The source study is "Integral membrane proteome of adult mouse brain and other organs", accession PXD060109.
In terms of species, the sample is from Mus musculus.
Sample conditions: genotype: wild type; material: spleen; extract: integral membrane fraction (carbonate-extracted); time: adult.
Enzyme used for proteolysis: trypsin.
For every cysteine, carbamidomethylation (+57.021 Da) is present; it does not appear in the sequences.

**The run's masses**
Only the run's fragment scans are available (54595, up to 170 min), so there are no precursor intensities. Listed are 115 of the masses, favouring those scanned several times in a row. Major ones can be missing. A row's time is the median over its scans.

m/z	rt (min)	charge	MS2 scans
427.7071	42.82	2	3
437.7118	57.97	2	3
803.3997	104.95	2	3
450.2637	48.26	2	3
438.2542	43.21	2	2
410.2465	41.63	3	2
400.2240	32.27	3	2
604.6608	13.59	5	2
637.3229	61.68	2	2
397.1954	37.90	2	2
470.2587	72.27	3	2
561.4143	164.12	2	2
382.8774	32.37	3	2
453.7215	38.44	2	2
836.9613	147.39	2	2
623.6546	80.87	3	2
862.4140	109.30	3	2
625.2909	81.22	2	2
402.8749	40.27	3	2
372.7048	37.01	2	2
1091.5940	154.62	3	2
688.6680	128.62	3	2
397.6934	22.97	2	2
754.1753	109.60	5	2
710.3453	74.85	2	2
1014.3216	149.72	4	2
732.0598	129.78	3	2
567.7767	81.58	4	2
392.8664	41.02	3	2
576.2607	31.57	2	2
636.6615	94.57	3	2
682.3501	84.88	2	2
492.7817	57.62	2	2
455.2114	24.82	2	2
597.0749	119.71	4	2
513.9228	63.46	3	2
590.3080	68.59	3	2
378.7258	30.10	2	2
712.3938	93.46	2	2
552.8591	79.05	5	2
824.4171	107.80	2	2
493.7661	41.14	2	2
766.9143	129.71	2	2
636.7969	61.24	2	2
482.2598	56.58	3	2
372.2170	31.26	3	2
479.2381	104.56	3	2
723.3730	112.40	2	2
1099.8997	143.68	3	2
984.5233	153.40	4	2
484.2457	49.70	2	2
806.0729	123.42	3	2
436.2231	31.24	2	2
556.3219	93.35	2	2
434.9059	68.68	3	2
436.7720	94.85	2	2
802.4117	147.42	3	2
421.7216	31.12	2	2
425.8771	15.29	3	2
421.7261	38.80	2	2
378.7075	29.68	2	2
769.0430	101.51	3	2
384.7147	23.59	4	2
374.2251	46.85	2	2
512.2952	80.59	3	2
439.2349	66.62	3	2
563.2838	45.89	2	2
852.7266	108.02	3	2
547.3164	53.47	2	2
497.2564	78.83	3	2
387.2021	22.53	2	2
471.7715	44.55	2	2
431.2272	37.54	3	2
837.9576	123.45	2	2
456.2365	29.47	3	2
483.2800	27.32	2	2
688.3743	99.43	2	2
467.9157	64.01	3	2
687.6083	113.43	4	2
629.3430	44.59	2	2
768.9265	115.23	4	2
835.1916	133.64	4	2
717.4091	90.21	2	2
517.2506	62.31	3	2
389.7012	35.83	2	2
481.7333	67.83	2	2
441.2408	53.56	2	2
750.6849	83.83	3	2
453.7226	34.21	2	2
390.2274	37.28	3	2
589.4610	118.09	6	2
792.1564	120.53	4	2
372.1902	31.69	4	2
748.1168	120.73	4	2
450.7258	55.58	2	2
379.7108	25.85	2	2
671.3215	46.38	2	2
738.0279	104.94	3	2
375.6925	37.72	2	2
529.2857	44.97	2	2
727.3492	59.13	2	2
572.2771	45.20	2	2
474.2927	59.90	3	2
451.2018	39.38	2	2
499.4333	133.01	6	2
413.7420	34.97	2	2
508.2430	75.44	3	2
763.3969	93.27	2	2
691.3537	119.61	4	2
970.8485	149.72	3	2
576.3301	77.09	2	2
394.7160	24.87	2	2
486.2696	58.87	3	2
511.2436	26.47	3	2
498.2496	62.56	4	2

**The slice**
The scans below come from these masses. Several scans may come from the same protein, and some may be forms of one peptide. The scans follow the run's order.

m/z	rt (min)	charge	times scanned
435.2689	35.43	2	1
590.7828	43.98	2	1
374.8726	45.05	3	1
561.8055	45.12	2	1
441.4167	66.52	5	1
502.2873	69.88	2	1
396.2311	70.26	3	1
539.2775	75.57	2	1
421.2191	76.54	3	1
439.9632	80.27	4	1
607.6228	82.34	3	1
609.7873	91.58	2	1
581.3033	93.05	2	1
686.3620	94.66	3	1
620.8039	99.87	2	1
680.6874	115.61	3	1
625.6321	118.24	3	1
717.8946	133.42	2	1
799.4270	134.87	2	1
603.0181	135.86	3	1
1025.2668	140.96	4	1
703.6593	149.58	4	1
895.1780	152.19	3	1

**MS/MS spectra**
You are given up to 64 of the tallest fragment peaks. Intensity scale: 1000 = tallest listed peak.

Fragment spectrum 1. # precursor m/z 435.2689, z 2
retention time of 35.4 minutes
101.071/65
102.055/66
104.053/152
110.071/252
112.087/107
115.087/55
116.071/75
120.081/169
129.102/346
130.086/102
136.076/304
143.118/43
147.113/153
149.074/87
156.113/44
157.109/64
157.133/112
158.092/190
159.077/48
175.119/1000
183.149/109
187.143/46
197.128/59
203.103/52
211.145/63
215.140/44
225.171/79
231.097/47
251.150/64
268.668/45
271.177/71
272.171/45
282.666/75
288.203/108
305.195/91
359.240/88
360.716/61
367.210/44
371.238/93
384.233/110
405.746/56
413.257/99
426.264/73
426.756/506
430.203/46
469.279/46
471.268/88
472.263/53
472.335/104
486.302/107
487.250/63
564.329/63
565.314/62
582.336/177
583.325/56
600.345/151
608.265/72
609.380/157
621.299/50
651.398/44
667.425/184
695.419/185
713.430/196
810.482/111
Assignment: RLNPTLR, probability 99%
Fragment matches: 175.119 -> y1, 288.203 -> y2, 486.302 -> y4, 600.345 -> y5, 713.430 -> y6, 384.233 -> b3, 582.336 -> b5, 695.419 -> b6, 157.109 -> y1-18, 158.092 -> y1-17, 271.177 -> y2-17, 371.238 -> y3-18, 469.279 -> y4-17, 367.210 -> b3-17, 564.329 -> b5-18, 565.314 -> b5-17, 282.666 -> b5-18^2, 667.425 -> a6, 426.264 -> precursor-18^2, 426.756 -> precursor-17^2, 187.143 -> internal-TL-28, 197.128 -> internal-TL-18, 215.140 -> internal-TL, 112.087 -> immonium R-17

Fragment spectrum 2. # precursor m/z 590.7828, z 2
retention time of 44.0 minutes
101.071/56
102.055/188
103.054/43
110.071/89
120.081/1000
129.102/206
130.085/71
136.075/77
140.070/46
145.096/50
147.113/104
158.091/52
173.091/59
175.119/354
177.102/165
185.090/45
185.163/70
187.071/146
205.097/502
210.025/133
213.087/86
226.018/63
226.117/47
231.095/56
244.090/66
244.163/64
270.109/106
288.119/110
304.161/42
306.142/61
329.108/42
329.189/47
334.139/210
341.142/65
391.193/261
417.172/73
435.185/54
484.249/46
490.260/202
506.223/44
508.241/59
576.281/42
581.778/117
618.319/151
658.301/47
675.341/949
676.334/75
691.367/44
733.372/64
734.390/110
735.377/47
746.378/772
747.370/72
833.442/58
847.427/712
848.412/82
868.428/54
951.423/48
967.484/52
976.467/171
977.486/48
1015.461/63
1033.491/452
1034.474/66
Assignment: FGETAGQVSER, probability 99%
Fragment matches: 175.119 -> y1, 304.161 -> y2, 391.193 -> y3, 490.260 -> y4, 618.319 -> y5, 675.341 -> y6, 746.378 -> y7, 847.427 -> y8, 976.467 -> y9, 1033.491 -> y10, 205.097 -> b2, 334.139 -> b3, 435.185 -> b4, 506.223 -> b5, 158.091 -> y1-17, 508.241 -> y10-18^2, 417.172 -> b4-18, 177.102 -> a2, 306.142 -> a3, 581.778 -> precursor-18^2, 145.096 -> internal-TA-28, 173.091 -> internal-TA, 187.071 -> internal-GE, 213.087 -> internal-ET-18, 231.095 -> internal-ET, 270.109 -> internal-GET-18, 288.119 -> internal-GET, 101.071 -> immonium Q, 102.055 -> immonium E, 120.081 -> immonium F

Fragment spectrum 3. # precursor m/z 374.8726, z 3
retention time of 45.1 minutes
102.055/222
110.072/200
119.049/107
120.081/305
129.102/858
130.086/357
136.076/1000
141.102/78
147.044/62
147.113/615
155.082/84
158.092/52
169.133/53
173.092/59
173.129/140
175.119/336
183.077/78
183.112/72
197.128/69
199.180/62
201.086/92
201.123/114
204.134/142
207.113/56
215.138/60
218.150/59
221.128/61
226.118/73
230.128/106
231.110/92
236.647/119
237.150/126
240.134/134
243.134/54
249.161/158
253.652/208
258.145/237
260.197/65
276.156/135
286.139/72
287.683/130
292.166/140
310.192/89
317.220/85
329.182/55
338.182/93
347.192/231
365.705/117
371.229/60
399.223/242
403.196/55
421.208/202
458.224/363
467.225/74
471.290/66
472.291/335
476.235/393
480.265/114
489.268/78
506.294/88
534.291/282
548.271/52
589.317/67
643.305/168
Assignment: YKEIIEAEK, probability 99%
Fragment matches: 147.113 -> y1, 276.156 -> y2, 347.192 -> y3, 476.235 -> y4, 589.317 -> y5, 292.166 -> b2, 421.208 -> b3, 534.291 -> b4, 129.102 -> y1-18, 130.086 -> y1-17, 258.145 -> y2-18, 329.182 -> y3-18, 458.224 -> y4-18, 403.196 -> b3-18, 506.294 -> a4, 173.092 -> internal-EA-28, 183.077 -> internal-EA-18, 201.086 -> internal-EA, 215.138 -> internal-EI-28, 243.134 -> internal-EI, 371.229 -> internal-KEI, 102.055 -> immonium E, 136.076 -> immonium Y

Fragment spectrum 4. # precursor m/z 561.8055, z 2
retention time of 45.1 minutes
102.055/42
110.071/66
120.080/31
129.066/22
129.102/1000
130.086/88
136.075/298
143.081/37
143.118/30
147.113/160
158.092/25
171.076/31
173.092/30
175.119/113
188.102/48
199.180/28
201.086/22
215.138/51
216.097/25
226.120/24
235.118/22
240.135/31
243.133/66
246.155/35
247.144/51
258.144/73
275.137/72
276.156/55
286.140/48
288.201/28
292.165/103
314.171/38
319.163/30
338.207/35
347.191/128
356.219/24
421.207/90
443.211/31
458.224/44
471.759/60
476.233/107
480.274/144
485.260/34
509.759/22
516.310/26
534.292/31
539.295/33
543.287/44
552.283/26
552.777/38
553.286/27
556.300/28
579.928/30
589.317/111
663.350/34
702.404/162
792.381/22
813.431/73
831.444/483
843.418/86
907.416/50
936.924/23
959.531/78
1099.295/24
Same neutral mass as scan 3, at another charge and at about the same time. The peaks in common include scan 3's b2, b3, b4, y1, y2, y3, y4 and y5.
Assignment: YKEIIEAEK, probability 99%
Fragment matches: 147.113 -> y1, 276.156 -> y2, 347.191 -> y3, 476.233 -> y4, 589.317 -> y5, 702.404 -> y6, 831.444 -> y7, 959.531 -> y8, 480.274 -> y8^2, 292.165 -> b2, 421.207 -> b3, 534.292 -> b4, 129.102 -> y1-18, 130.086 -> y1-17, 258.144 -> y2-18, 458.224 -> y4-18, 813.431 -> y7-18, 471.759 -> y8-17^2, 275.137 -> b2-17, 553.286 -> precursor-17^2, 173.092 -> internal-EA-28, 201.086 -> internal-EA, 215.138 -> internal-EI-28, 243.133 -> internal-EI, 314.171 -> internal-IEA, 338.207 -> internal-EII-18, 356.219 -> internal-EII, 443.211 -> internal-IEAE, 485.260 -> internal-EIIE, 102.055 -> immonium E, 136.075 -> immonium Y

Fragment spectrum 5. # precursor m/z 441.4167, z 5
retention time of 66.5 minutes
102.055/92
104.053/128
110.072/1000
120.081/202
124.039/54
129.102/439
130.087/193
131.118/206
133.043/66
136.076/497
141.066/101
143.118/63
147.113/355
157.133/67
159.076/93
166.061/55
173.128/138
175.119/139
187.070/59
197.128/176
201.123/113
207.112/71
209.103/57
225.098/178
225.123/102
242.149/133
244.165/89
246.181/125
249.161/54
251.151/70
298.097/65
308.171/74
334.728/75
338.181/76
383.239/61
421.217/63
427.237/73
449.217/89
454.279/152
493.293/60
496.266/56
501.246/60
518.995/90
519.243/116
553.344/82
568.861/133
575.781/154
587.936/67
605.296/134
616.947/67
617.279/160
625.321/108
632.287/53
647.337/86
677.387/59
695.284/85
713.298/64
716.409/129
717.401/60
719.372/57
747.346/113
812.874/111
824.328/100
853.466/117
Assignment: LQLSHMDEVCHHYVAHVK, probability 99%
Fragment matches: 147.113 -> y1, 246.181 -> y2, 383.239 -> y3, 454.279 -> y4, 553.344 -> y5, 716.409 -> y6, 853.466 -> y7, 427.237 -> y7^2, 575.781 -> y9^2, 625.321 -> y10^2, 747.346 -> y12^2, 812.874 -> y13^2, 587.936 -> y14^3, 616.947 -> y15^3, 242.149 -> b2, 129.102 -> y1-18, 130.087 -> y1-17, 225.123 -> b2-17, 173.128 -> internal-LS-28, 201.123 -> internal-LS, 209.103 -> internal-AH, 225.098 -> internal-SH, 298.097 -> internal-CH, 308.171 -> internal-VAH, 338.181 -> internal-LSH, 102.055 -> immonium E, 104.053 -> immonium M, 110.072 -> immonium H, 133.043 -> immonium C(cam), 136.076 -> immonium Y

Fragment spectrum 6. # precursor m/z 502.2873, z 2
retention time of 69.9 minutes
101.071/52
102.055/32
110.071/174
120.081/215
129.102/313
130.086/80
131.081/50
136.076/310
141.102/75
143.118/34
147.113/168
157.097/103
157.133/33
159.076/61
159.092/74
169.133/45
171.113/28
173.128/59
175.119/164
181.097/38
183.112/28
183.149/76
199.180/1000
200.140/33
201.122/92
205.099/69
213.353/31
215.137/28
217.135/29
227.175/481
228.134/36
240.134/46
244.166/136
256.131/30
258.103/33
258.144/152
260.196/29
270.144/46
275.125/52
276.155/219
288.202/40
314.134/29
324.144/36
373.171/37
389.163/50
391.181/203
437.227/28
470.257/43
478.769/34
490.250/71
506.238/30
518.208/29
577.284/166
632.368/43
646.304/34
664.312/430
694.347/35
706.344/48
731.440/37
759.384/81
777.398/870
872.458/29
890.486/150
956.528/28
Assignment: LLLSSVDEK, probability 99%
Fragment matches: 147.113 -> y1, 276.155 -> y2, 391.181 -> y3, 490.250 -> y4, 577.284 -> y5, 664.312 -> y6, 777.398 -> y7, 890.486 -> y8, 227.175 -> b2, 129.102 -> y1-18, 130.086 -> y1-17, 258.144 -> y2-18, 373.171 -> y3-18, 646.304 -> y6-18, 324.144 -> y6-17^2, 759.384 -> y7-18, 437.227 -> y8-17^2, 199.180 -> a2, 173.128 -> internal-LS-28, 183.112 -> internal-LS-18, 201.122 -> internal-LS, 389.163 -> internal-SSVD, 102.055 -> immonium E

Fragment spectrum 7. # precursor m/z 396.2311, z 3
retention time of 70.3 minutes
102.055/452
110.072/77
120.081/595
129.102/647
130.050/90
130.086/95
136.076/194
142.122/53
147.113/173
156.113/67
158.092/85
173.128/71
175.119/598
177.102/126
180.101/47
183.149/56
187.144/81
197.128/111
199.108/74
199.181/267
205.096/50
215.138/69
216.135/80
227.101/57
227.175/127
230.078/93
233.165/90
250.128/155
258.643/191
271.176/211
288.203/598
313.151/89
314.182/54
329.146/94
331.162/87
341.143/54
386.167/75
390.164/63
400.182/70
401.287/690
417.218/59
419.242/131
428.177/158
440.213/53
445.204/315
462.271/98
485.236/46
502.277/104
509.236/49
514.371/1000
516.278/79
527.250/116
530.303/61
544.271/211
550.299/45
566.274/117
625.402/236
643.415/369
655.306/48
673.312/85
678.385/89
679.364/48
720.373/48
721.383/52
Assignment: SKDNVELILR, probability 98%
Fragment matches: 175.119 -> y1, 288.203 -> y2, 401.287 -> y3, 514.371 -> y4, 643.415 -> y5, 216.135 -> b2, 331.162 -> b3, 445.204 -> b4, 544.271 -> b5, 673.312 -> b6, 158.092 -> y1-17, 271.176 -> y2-17, 625.402 -> y5-18, 199.108 -> b2-17, 313.151 -> b3-18, 428.177 -> b4-17, 527.250 -> b5-17, 655.306 -> b6-18, 516.278 -> a5, 199.181 -> internal-LI-28, 227.175 -> internal-LI, 230.078 -> internal-DN, 329.146 -> internal-DNV, 102.055 -> immonium E

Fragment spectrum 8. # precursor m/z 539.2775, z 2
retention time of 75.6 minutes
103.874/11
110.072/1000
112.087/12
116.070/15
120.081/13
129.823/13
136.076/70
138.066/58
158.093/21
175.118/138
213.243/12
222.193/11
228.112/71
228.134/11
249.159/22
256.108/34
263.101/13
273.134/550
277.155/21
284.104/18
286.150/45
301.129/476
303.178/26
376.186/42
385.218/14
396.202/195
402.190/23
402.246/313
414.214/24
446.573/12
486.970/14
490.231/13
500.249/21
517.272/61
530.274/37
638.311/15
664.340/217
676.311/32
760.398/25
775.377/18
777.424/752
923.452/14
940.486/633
Assignment: HYLFDVQR, probability 99%
Fragment matches: 175.118 -> y1, 303.178 -> y2, 402.246 -> y3, 517.272 -> y4, 664.340 -> y5, 777.424 -> y6, 940.486 -> y7, 301.129 -> b2, 414.214 -> b3, 676.311 -> b5, 775.377 -> b6, 158.093 -> y1-17, 286.150 -> y2-17, 385.218 -> y3-17, 500.249 -> y4-17, 760.398 -> y6-17, 923.452 -> y7-17, 396.202 -> b3-18, 273.134 -> a2, 530.274 -> precursor-18^2, 228.134 -> internal-VQ, 249.159 -> internal-YL-28, 263.101 -> internal-FD, 277.155 -> internal-YL, 376.186 -> internal-LFD, 490.231 -> internal-FDVQ, 110.072 -> immonium H, 112.087 -> immonium R-17, 120.081 -> immonium F, 136.076 -> immonium Y

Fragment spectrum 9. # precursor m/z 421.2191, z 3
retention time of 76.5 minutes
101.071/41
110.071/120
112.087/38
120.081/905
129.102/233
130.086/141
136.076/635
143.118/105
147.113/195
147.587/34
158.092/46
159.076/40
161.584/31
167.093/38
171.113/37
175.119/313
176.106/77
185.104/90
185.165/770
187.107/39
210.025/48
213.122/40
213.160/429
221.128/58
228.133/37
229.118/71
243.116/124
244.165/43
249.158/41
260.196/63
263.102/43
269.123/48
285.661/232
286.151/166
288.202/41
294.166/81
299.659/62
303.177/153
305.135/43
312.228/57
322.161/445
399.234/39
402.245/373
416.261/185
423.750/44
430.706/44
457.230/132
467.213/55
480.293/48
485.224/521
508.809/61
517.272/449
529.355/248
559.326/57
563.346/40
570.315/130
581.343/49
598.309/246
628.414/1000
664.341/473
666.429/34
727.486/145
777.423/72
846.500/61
Relative to scan 8, this peptide measures about 184.10 Da heavier. Recurring here: that scan's y1, y2, y3, y4, y5 and y6. Shifted by that mass: that scan's b2 to 485.224 (b3 here), b3 to 598.309 (b4 here).
Assignment: [Formyl]-RHYLFDVQR, probability 85%
Fragment matches: 175.119 -> y1, 303.177 -> y2, 402.245 -> y3, 517.272 -> y4, 664.341 -> y5, 777.423 -> y6, 185.104 -> b1, 322.161 -> b2, 161.584 -> b2^2, 485.224 -> b3, 243.116 -> b3^2, 598.309 -> b4, 299.659 -> b4^2, 430.706 -> b6^2, 158.092 -> y1-17, 286.151 -> y2-17, 305.135 -> b2-17, 467.213 -> b3-18, 294.166 -> a2, 457.230 -> a3, 570.315 -> a4, 228.133 -> internal-VQ, 263.102 -> internal-FD, 101.071 -> immonium Q, 110.071 -> immonium H, 112.087 -> immonium R-17, 120.081 -> immonium F, 136.076 -> immonium Y

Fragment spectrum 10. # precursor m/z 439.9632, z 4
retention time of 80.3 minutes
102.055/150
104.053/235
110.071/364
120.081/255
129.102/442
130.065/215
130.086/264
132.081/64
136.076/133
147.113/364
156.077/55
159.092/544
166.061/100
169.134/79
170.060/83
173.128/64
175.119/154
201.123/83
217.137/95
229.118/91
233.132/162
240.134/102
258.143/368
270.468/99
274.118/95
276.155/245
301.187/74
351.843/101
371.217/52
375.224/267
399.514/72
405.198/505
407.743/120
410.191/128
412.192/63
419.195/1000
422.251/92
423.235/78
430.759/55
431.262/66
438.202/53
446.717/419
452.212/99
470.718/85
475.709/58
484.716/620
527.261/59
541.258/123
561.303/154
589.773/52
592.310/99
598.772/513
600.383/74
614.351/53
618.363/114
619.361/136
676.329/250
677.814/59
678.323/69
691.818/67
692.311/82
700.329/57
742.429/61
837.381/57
Assignment: [Formyl]-RKEEEHMIDWVEK, probability 40% / RK[Formyl]EEEHMIDWVEK, probability 10%
Localization is not certain.
Fragment matches, taking the likeliest candidate: 147.113 -> y1, 276.155 -> y2, 375.224 -> y3, 561.303 -> y4, 676.329 -> y5, 700.329 -> b5, 837.381 -> b6, 419.195 -> b6^2, 484.716 -> b7^2, 541.258 -> b8^2, 598.772 -> b9^2, 399.514 -> b9^3, 691.818 -> b10^2, 129.102 -> y1-18, 130.086 -> y1-17, 258.143 -> y2-18, 410.191 -> b6-18^2, 475.709 -> b7-18^2, 201.123 -> internal-ID-28, 229.118 -> internal-ID, 102.055 -> immonium E, 104.053 -> immonium M, 110.071 -> immonium H, 159.092 -> immonium W

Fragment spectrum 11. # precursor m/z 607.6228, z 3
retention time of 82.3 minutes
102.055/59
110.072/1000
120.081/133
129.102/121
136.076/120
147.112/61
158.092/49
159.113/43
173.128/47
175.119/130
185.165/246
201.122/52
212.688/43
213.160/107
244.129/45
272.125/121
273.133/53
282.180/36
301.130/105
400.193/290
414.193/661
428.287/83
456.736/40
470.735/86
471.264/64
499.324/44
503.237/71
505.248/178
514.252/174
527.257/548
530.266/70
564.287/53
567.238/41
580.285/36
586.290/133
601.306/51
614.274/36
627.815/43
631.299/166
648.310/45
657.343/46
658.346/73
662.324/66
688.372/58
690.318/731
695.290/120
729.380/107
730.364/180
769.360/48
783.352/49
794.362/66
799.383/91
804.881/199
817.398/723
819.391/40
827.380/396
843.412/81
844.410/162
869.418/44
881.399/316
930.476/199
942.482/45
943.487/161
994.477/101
Assignment: [Formyl]-NRLDYHISVQNM[Oxidation]MR, probability 45% / [Formyl]-NRLDYHISVQNMM[Oxidation]R, probability 40%
Localization is not certain.
Fragment matches, taking the likeliest candidate: 175.119 -> y1, 567.238 -> y4, 695.290 -> y5, 794.362 -> y6, 881.399 -> y7, 994.477 -> y8, 527.257 -> b4, 690.318 -> b5, 827.380 -> b6, 414.193 -> b6^2, 470.735 -> b7^2, 514.252 -> b8^2, 627.815 -> b10^2, 158.092 -> y1-17, 503.237 -> y4-64, 631.299 -> y5-64, 730.364 -> y6-64, 817.398 -> y7-64, 930.476 -> y8-64, 505.248 -> b8-18^2, 662.324 -> a5, 799.383 -> a6, 586.290 -> precursor-64^3, 173.128 -> internal-IS-28, 201.122 -> internal-IS, 273.133 -> internal-YH-28, 301.130 -> internal-YH, 110.072 -> immonium H, 136.076 -> immonium Y

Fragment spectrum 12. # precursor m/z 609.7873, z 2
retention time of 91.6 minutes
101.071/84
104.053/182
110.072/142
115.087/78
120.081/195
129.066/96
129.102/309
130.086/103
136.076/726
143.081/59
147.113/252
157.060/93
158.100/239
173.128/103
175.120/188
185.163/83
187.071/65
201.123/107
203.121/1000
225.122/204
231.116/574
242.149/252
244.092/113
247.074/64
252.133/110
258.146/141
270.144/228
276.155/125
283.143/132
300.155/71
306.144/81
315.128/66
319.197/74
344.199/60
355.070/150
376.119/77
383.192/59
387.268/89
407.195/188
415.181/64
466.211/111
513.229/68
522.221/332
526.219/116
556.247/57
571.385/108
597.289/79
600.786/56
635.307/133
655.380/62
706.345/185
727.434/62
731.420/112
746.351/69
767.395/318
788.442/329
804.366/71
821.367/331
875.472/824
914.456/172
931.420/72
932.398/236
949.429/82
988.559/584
Assignment: [Formyl]-QIQDAIDMEK, probability 90%
Fragment matches: 147.113 -> y1, 276.155 -> y2, 407.195 -> y3, 522.221 -> y4, 635.307 -> y5, 706.345 -> y6, 821.367 -> y7, 949.429 -> y8, 157.060 -> b1, 270.144 -> b2, 513.229 -> b4, 129.102 -> y1-18, 130.086 -> y1-17, 258.146 -> y2-18, 931.420 -> y8-18, 932.398 -> y8-17, 466.211 -> y8-18^2, 252.133 -> b2-18, 129.066 -> a1, 242.149 -> a2, 600.786 -> precursor-18^2, 300.155 -> internal-DAI, 315.128 -> internal-QDA, 376.119 -> internal-DME, 415.181 -> internal-DAID, 101.071 -> immonium Q, 104.053 -> immonium M

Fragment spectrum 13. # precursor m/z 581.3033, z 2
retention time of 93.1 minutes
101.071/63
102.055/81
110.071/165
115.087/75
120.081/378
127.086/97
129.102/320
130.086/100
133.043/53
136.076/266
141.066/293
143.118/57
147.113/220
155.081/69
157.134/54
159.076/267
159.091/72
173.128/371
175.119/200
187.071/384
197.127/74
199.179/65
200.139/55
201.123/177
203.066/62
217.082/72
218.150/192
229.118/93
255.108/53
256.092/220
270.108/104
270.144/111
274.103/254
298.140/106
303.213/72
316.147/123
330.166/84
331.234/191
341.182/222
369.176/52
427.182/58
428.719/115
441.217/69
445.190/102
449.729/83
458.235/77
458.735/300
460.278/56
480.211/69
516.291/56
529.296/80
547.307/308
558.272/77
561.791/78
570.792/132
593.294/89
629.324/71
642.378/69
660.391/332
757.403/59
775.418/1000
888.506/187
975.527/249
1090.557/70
Assignment: ADSLDLSELAK, probability 99%
Fragment matches: 147.113 -> y1, 218.150 -> y2, 331.234 -> y3, 460.278 -> y4, 547.307 -> y5, 660.391 -> y6, 775.418 -> y7, 888.506 -> y8, 975.527 -> y9, 1090.557 -> y10, 187.071 -> b2, 274.103 -> b3, 129.102 -> y1-18, 130.086 -> y1-17, 200.139 -> y2-18, 201.123 -> y2-17, 529.296 -> y5-18, 642.378 -> y6-18, 757.403 -> y7-18, 256.092 -> b3-18, 369.176 -> b4-18, 159.076 -> a2, 203.066 -> internal-DS, 217.082 -> internal-SE, 229.118 -> internal-LD, 298.140 -> internal-DSL-18, 316.147 -> internal-DSL, 330.166 -> internal-LSE, 445.190 -> internal-DLSE, 102.055 -> immonium E

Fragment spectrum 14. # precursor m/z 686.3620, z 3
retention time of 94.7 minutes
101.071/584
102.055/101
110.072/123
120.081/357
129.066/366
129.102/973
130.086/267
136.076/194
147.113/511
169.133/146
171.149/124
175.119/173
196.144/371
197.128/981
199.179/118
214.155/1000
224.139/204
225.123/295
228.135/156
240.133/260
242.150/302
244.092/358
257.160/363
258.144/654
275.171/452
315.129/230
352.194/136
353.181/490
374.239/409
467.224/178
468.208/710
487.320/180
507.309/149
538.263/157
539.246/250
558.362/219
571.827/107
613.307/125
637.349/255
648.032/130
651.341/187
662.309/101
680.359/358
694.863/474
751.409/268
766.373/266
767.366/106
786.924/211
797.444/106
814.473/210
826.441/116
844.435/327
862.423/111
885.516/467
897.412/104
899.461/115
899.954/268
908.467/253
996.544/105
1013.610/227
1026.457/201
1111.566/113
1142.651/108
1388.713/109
Assignment: QIQDAIDMEKAQQALVQK, probability 99%
Fragment matches: 147.113 -> y1, 275.171 -> y2, 374.239 -> y3, 487.320 -> y4, 558.362 -> y5, 814.473 -> y7, 885.516 -> y8, 1013.610 -> y9, 507.309 -> y9^2, 1142.651 -> y10, 571.827 -> y10^2, 637.349 -> y11^2, 1388.713 -> y12, 694.863 -> y12^2, 751.409 -> y13^2, 786.924 -> y14^2, 844.435 -> y15^2, 908.467 -> y16^2, 242.150 -> b2, 129.102 -> y1-18, 130.086 -> y1-17, 257.160 -> y2-18, 258.144 -> y2-17, 797.444 -> y7-17, 899.461 -> y16-18^2, 899.954 -> y16-17^2, 224.139 -> b2-18, 225.123 -> b2-17, 352.194 -> b3-18, 353.181 -> b3-17, 467.224 -> b4-18, 468.208 -> b4-17, 538.263 -> b5-18, 539.246 -> b5-17, 651.341 -> b6-18, 766.373 -> b7-18, 767.366 -> b7-17, 897.412 -> b8-18, 1026.457 -> b9-18, 101.071 -> a1, 214.155 -> a2, 680.359 -> precursor-18^3, 228.135 -> internal-VQ, 244.092 -> internal-QD, 315.129 -> internal-QDA, 102.055 -> immonium E

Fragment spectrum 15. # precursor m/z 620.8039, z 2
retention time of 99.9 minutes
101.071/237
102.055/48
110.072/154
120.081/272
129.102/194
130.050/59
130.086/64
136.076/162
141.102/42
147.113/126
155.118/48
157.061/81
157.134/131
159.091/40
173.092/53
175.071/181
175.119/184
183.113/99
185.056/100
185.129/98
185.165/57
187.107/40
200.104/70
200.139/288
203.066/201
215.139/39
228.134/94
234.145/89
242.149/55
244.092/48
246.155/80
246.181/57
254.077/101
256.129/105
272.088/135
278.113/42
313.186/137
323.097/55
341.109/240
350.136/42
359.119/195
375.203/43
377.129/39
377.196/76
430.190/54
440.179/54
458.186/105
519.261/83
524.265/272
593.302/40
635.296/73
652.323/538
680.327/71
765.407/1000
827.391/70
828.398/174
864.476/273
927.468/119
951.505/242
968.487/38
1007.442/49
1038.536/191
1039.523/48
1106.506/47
Assignment: DSSSVIQFMAR, probability 99%
Fragment matches: 175.119 -> y1, 246.155 -> y2, 377.196 -> y3, 524.265 -> y4, 652.323 -> y5, 765.407 -> y6, 864.476 -> y7, 951.505 -> y8, 1038.536 -> y9, 203.066 -> b2, 377.129 -> b4, 635.296 -> y5-17, 185.056 -> b2-18, 272.088 -> b3-18, 359.119 -> b4-18, 458.186 -> b5-18, 175.071 -> a2, 187.107 -> internal-SV, 242.149 -> internal-IQ, 101.071 -> immonium Q, 120.081 -> immonium F

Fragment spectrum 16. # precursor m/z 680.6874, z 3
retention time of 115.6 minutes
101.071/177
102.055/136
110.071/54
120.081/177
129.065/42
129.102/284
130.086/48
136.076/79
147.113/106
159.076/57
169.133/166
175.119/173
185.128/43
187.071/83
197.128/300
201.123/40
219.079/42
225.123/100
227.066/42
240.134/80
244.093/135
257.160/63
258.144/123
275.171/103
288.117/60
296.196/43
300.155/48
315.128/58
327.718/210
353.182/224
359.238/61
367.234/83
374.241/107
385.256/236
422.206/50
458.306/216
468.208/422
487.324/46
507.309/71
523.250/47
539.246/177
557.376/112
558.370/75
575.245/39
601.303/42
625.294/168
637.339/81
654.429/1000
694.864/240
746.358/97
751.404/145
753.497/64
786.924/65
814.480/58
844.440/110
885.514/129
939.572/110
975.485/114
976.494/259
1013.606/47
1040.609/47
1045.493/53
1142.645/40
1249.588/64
Compared with scan 14, the neutral mass is about 17.02 Da lighter. The peaks in common include that scan's y8, y9, y9^2, y10, y12^2, y13^2, y14^2 and y15^2. Shifted by that mass: scan 14's b2 to 225.123.
Assignment: [Gln->pyro-Glu]-QIQDAIDMEKAQQALVQK, probability 99%
Fragment matches: 147.113 -> y1, 275.171 -> y2, 374.241 -> y3, 487.324 -> y4, 814.480 -> y7, 885.514 -> y8, 1013.606 -> y9, 507.309 -> y9^2, 1142.645 -> y10, 694.864 -> y12^2, 751.404 -> y13^2, 786.924 -> y14^2, 844.440 -> y15^2, 225.123 -> b2, 353.182 -> b3, 468.208 -> b4, 539.246 -> b5, 129.102 -> y1-18, 130.086 -> y1-17, 257.160 -> y2-18, 258.144 -> y2-17, 197.128 -> a2, 300.155 -> internal-DAI, 315.128 -> internal-QDA, 101.071 -> immonium Q, 102.055 -> immonium E
Likely interfering peptide: KTFSHELSDFGLESTTGEVPVVAIR, 4+, precursor 680.60. Ions: 175.119 -> y1, 359.238 -> y3, 458.306 -> y4, 557.376 -> y5, 654.429 -> y6, 753.497 -> y7, 1040.609 -> y10, 1045.493 -> b9, 1249.588 -> b11

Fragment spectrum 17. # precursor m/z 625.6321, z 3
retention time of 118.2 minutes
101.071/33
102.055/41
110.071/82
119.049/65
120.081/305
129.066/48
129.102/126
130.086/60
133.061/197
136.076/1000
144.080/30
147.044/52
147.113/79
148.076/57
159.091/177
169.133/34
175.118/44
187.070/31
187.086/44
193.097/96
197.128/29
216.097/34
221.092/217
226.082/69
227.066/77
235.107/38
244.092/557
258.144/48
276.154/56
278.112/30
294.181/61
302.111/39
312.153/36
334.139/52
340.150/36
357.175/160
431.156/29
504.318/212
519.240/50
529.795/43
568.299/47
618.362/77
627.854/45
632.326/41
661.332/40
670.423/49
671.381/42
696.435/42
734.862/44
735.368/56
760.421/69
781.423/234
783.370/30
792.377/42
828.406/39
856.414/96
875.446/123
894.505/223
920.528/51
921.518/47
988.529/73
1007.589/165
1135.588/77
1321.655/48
Assignment: YGAS[Formyl]FGEFIDKLNEEK, probability 90%
Fragment matches: 147.113 -> y1, 276.154 -> y2, 519.240 -> y4, 632.326 -> y5, 760.421 -> y6, 875.446 -> y7, 988.529 -> y8, 1135.588 -> y9, 568.299 -> y9^2, 1321.655 -> y11, 661.332 -> y11^2, 734.862 -> y12^2, 792.377 -> y13^2, 856.414 -> y15^2, 221.092 -> b2, 129.102 -> y1-18, 130.086 -> y1-17, 258.144 -> y2-18, 783.370 -> y13-18^2, 193.097 -> a2, 101.071 -> internal-GA-28, 129.066 -> internal-GA, 187.070 -> internal-AS[Formyl], 216.097 -> internal-NE-28, 226.082 -> internal-NE-18, 244.092 -> internal-NE, 334.139 -> internal-AS[Formyl]F, 357.175 -> internal-LNE, 102.055 -> immonium E, 120.081 -> immonium F, 136.076 -> immonium Y, 735.368 -> y12^2 isotope

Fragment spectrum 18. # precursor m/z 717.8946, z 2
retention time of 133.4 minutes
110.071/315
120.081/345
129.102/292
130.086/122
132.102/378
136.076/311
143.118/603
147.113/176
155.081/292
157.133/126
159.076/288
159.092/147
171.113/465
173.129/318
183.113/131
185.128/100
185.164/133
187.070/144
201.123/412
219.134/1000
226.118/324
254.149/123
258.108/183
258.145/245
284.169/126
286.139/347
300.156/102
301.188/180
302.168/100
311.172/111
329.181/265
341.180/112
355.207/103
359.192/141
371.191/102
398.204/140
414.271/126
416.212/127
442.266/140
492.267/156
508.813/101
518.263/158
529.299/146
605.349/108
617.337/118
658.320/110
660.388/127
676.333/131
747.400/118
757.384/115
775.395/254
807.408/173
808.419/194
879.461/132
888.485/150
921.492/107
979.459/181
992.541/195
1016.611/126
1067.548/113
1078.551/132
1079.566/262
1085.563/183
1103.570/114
Assignment: TGVTGPYVLGTGLSL, probability 99%
Fragment matches: 132.102 -> y1, 219.134 -> y2, 660.388 -> y7, 159.076 -> b2, 258.145 -> b3, 359.192 -> b4, 416.212 -> b5, 676.333 -> b7, 775.395 -> b8, 888.485 -> b9, 1103.570 -> b12, 201.123 -> y2-18, 529.299 -> y6-18, 341.180 -> b4-18, 398.204 -> b5-18, 658.320 -> b7-18, 757.384 -> b8-18, 1085.563 -> b12-18, 747.400 -> a8, 329.181 -> internal-LGTG, 136.076 -> immonium Y

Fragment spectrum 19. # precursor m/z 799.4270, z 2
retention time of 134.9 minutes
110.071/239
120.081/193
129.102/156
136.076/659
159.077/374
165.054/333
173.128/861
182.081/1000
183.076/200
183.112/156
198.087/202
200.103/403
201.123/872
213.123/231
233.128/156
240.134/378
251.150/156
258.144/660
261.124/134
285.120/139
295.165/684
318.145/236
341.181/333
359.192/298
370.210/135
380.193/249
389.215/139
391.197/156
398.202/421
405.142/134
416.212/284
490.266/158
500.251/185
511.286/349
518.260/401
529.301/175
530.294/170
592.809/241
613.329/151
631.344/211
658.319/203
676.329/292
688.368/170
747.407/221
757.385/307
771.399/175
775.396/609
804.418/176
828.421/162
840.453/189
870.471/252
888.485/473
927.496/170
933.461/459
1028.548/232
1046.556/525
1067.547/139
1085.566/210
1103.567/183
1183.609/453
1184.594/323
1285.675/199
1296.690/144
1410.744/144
Compared with scan 18, this peptide measures about 163.06 Da heavier. Shared peaks include that scan's b2, b3, b4, b5, b7, b8, b9 and b12. Shifted by that mass: scan 18's y1 to 295.165 (y2 here).
Assignment: TGVTGPYVLGTGLSLY, probability 99%
Fragment matches: 182.081 -> y1, 295.165 -> y2, 159.077 -> b2, 258.144 -> b3, 359.192 -> b4, 416.212 -> b5, 676.329 -> b7, 775.396 -> b8, 888.485 -> b9, 1046.556 -> b11, 1103.567 -> b12, 240.134 -> b3-18, 341.181 -> b4-18, 398.202 -> b5-18, 658.319 -> b7-18, 757.385 -> b8-18, 870.471 -> b9-18, 927.496 -> b10-18, 1028.548 -> b11-18, 1085.566 -> b12-18, 1285.675 -> b14-18, 747.407 -> a8, 173.128 -> internal-VT-28, 183.112 -> internal-VT-18, 201.123 -> internal-VT, 233.128 -> internal-PY-28, 261.124 -> internal-PY, 318.145 -> internal-GPY, 530.294 -> internal-PYVLG, 631.344 -> internal-PYVLGT, 136.076 -> immonium Y

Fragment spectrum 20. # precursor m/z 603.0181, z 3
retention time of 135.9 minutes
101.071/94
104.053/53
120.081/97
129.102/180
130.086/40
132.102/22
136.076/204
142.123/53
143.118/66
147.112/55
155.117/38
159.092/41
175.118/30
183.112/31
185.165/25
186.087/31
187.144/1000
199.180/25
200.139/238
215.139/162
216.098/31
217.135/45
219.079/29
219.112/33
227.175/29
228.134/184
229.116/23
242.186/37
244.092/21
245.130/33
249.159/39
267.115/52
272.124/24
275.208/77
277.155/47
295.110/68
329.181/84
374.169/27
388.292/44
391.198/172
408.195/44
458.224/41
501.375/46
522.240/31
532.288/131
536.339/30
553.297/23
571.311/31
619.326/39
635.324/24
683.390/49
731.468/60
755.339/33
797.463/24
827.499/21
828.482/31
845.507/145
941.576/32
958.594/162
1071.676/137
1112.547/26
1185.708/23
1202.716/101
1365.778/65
Assignment: TINLYMLLNTEILKK, probability 99%
Fragment matches: 147.112 -> y1, 275.208 -> y2, 388.292 -> y3, 501.375 -> y4, 731.468 -> y6, 845.507 -> y7, 958.594 -> y8, 1071.676 -> y9, 536.339 -> y9^2, 1202.716 -> y10, 1365.778 -> y11, 683.390 -> y11^2, 215.139 -> b2, 329.181 -> b3, 129.102 -> y1-18, 130.086 -> y1-17, 827.499 -> y7-18, 828.482 -> y7-17, 187.144 -> a2, 199.180 -> internal-LL-28, 200.139 -> internal-IN-28, 216.098 -> internal-NT, 217.135 -> internal-ML-28, 227.175 -> internal-LL, 228.134 -> internal-IN, 242.186 -> internal-LK, 245.130 -> internal-ML, 249.159 -> internal-LY-28, 267.115 -> internal-YM-28, 277.155 -> internal-LY, 295.110 -> internal-YM, 391.198 -> internal-NLY, 408.195 -> internal-LYM, 458.224 -> internal-LNTE, 522.240 -> internal-NLYM, 104.053 -> immonium M, 136.076 -> immonium Y

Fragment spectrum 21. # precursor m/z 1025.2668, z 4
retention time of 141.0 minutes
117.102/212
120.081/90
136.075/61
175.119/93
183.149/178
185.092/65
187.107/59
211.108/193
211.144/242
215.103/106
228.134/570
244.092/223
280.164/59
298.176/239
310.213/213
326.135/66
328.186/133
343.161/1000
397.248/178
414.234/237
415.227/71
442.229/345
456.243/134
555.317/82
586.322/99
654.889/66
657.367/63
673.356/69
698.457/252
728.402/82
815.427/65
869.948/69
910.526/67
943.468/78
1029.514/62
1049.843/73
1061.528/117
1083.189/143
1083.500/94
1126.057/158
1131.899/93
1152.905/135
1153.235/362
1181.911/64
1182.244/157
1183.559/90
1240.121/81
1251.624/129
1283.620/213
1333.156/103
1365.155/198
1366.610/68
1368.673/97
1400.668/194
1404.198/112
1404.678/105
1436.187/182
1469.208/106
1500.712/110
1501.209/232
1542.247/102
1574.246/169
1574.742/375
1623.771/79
Assignment: VQDVISPIVFEAAYSLDEHVM[Oxidation]GEEDRELPDLTPVLR, probability 99%
Fragment matches: 175.119 -> y1, 698.457 -> y6, 910.526 -> y8, 654.889 -> y11^2, 869.948 -> y15^2, 943.468 -> y16^2, 1061.528 -> y18^2, 1126.057 -> y19^2, 1183.559 -> y20^2, 1240.121 -> y21^2, 1283.620 -> y22^2, 1365.155 -> y23^2, 1400.668 -> y24^2, 1436.187 -> y25^2, 1500.712 -> y26^2, 1574.246 -> y27^2, 1049.843 -> y27^3, 1623.771 -> y28^2, 1152.905 -> y30^3, 1181.911 -> y31^3, 228.134 -> b2, 343.161 -> b3, 442.229 -> b4, 555.317 -> b5, 1251.624 -> y22-64^2, 1333.156 -> y23-64^2, 1368.673 -> y24-64^2, 1404.198 -> y25-64^2, 1542.247 -> y27-64^2, 211.108 -> b2-17, 326.135 -> b3-17, 414.234 -> a4, 183.149 -> internal-PI-28, 185.092 -> internal-SP, 187.107 -> internal-DV-28, 211.144 -> internal-PI, 215.103 -> internal-DV, 244.092 -> internal-QD, 280.164 -> internal-ISP-18, 298.176 -> internal-ISP, 310.213 -> internal-PIV, 328.186 -> internal-DVI, 456.243 -> internal-QDVI, 586.322 -> internal-PIVFE, 120.081 -> immonium F, 136.075 -> immonium Y, 1153.235 -> y30^3 isotope, 1182.244 -> y31^3 isotope, 1501.209 -> y26^2 isotope, 1574.742 -> y27^2 isotope

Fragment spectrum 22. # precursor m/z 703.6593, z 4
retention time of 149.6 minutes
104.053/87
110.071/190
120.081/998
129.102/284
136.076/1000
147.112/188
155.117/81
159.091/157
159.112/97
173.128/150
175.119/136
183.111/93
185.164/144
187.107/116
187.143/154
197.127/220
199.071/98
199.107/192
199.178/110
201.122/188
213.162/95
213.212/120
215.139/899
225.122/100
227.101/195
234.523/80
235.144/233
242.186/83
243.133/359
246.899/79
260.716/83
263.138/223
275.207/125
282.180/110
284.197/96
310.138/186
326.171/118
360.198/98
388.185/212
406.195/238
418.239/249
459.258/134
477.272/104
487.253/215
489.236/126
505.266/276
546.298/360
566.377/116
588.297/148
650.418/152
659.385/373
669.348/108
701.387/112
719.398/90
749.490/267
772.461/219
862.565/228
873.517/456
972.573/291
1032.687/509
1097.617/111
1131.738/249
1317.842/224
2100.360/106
Assignment: EIYVITPETFSTISVVGLIVYVIKK, probability 99%
Fragment matches: 147.112 -> y1, 275.207 -> y2, 650.418 -> y5, 749.490 -> y6, 862.565 -> y7, 1032.687 -> y9, 1131.738 -> y10, 566.377 -> y10^2, 1317.842 -> y12, 243.133 -> b2, 406.195 -> b3, 505.266 -> b4, 719.398 -> b6, 129.102 -> y1-18, 225.122 -> b2-18, 388.185 -> b3-18, 487.253 -> b4-18, 701.387 -> b6-18, 215.139 -> a2, 477.272 -> a4, 159.112 -> internal-SV-28, 173.128 -> internal-IS-28, 183.111 -> internal-IS-18, 187.107 -> internal-SV, 199.107 -> internal-TP, 201.122 -> internal-IS, 227.101 -> internal-PE, 235.144 -> internal-YV-28, 242.186 -> internal-IK, 263.138 -> internal-YV, 284.197 -> internal-GLI, 120.081 -> immonium F, 136.076 -> immonium Y

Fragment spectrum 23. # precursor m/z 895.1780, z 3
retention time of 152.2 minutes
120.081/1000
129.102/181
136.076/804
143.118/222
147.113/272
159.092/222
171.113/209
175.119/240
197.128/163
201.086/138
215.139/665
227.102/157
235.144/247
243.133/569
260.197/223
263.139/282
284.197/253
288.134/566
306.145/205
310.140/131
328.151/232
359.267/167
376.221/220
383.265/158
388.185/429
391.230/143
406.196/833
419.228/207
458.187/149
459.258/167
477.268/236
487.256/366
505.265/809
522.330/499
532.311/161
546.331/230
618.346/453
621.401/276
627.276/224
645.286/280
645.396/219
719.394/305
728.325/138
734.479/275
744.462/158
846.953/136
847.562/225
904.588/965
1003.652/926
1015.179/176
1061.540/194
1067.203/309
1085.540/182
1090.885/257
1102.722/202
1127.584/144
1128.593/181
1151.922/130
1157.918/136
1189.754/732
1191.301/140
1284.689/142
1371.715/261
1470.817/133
Compared with scan 22, the neutral mass is about 128.10 Da lighter. Shared peaks include scan 22's b2, b3, b4, b6 and y1. Moved by the same mass: scan 22's y5 to 522.330 (y4 here), y6 to 621.401 (y5 here), y7 to 734.479 (y6 here), y9 to 904.588 (y8 here), y10 to 1003.652 (y9 here).
Assignment: EIYVITPETFSTISVVGLIVYVIK, probability 99%
Fragment matches: 147.113 -> y1, 260.197 -> y2, 359.267 -> y3, 522.330 -> y4, 621.401 -> y5, 734.479 -> y6, 847.562 -> y7, 904.588 -> y8, 1003.652 -> y9, 1102.722 -> y10, 1189.754 -> y11, 243.133 -> b2, 406.196 -> b3, 505.265 -> b4, 618.346 -> b5, 719.394 -> b6, 129.102 -> y1-18, 388.185 -> b3-18, 487.256 -> b4-18, 215.139 -> a2, 477.268 -> a4, 143.118 -> internal-GL-28, 171.113 -> internal-GL, 227.102 -> internal-PE, 235.144 -> internal-YV-28, 263.139 -> internal-YV, 284.197 -> internal-GLI, 310.140 -> internal-TPE-18, 328.151 -> internal-TPE, 376.221 -> internal-IYV, 383.265 -> internal-VGLI, 120.081 -> immonium F, 136.076 -> immonium Y

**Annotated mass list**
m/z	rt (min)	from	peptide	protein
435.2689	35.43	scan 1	RLNPTLR	Itga9
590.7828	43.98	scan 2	FGETAGQVSER	Itga9
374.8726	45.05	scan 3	YKEIIEAEK	Itga9
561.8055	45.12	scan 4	YKEIIEAEK	Itga9
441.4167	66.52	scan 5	LQLSHMDEVCHHYVAHVK	Itga9
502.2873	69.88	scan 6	LLLSSVDEK	Itga9
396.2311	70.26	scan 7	SKDNVELILR	Git2
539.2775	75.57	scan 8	HYLFDVQR	Atp5pb
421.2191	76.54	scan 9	[Formyl]-RHYLFDVQR	Atp5pb
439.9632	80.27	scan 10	[Formyl]-RKEEEHMIDWVEK (only a guess)	Atp5pb, if the peptide is right
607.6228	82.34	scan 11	[Formyl]-NRLDYHISVQNM[Oxidation]MR (site uncertain)	Atp5pb
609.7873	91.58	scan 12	[Formyl]-QIQDAIDMEK	Atp5pb
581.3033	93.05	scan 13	ADSLDLSELAK	Git2
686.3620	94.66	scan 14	QIQDAIDMEKAQQALVQK	Atp5pb
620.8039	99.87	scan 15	DSSSVIQFMAR	Itga9
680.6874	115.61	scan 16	[Gln->pyro-Glu]-QIQDAIDMEKAQQALVQK	Atp5pb
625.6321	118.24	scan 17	YGAS[Formyl]FGEFIDKLNEEK	Atp5pb
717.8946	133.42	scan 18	TGVTGPYVLGTGLSL	Atp5pb
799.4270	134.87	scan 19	TGVTGPYVLGTGLSLY	Atp5pb
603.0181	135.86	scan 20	TINLYMLLNTEILKK	Itga9
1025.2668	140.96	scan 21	VQDVISPIVFEAAYSLDEHVM[Oxidation]GEEDRELPDLTPVLR	Itga9
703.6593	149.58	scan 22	EIYVITPETFSTISVVGLIVYVIKK	Atp5pb
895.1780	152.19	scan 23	EIYVITPETFSTISVVGLIVYVIK	Atp5pb

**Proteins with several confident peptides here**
- Scans 1, 2, 3, 4, 5, 6, 15, 20 and 21: 8 peptides of Integrin alpha-9 (Itga9, B8JK39). These scans cover residues 419-425, 536-564, 567-602, 636-644, 916-941 and 1012-1020 of its 1036 residues.
- Scans 7 and 13: 2 peptides of ARF GTPase-activating protein GIT2 (Git2, Q9JLQ2). These scans cover residues 253-263 and 364-373 of its 708 residues.
- Scans 8, 9, 11, 12, 14, 16, 17, 18, 19, 22 and 23: 10 peptides of ATP synthase peripheral stalk subunit b, mitochondrial (Atp5pb, Q9CQQ7). These scans cover residues 71-86, 91-131, 145-171 and 195-208 of its 256 residues. Scan 10 may belong here too.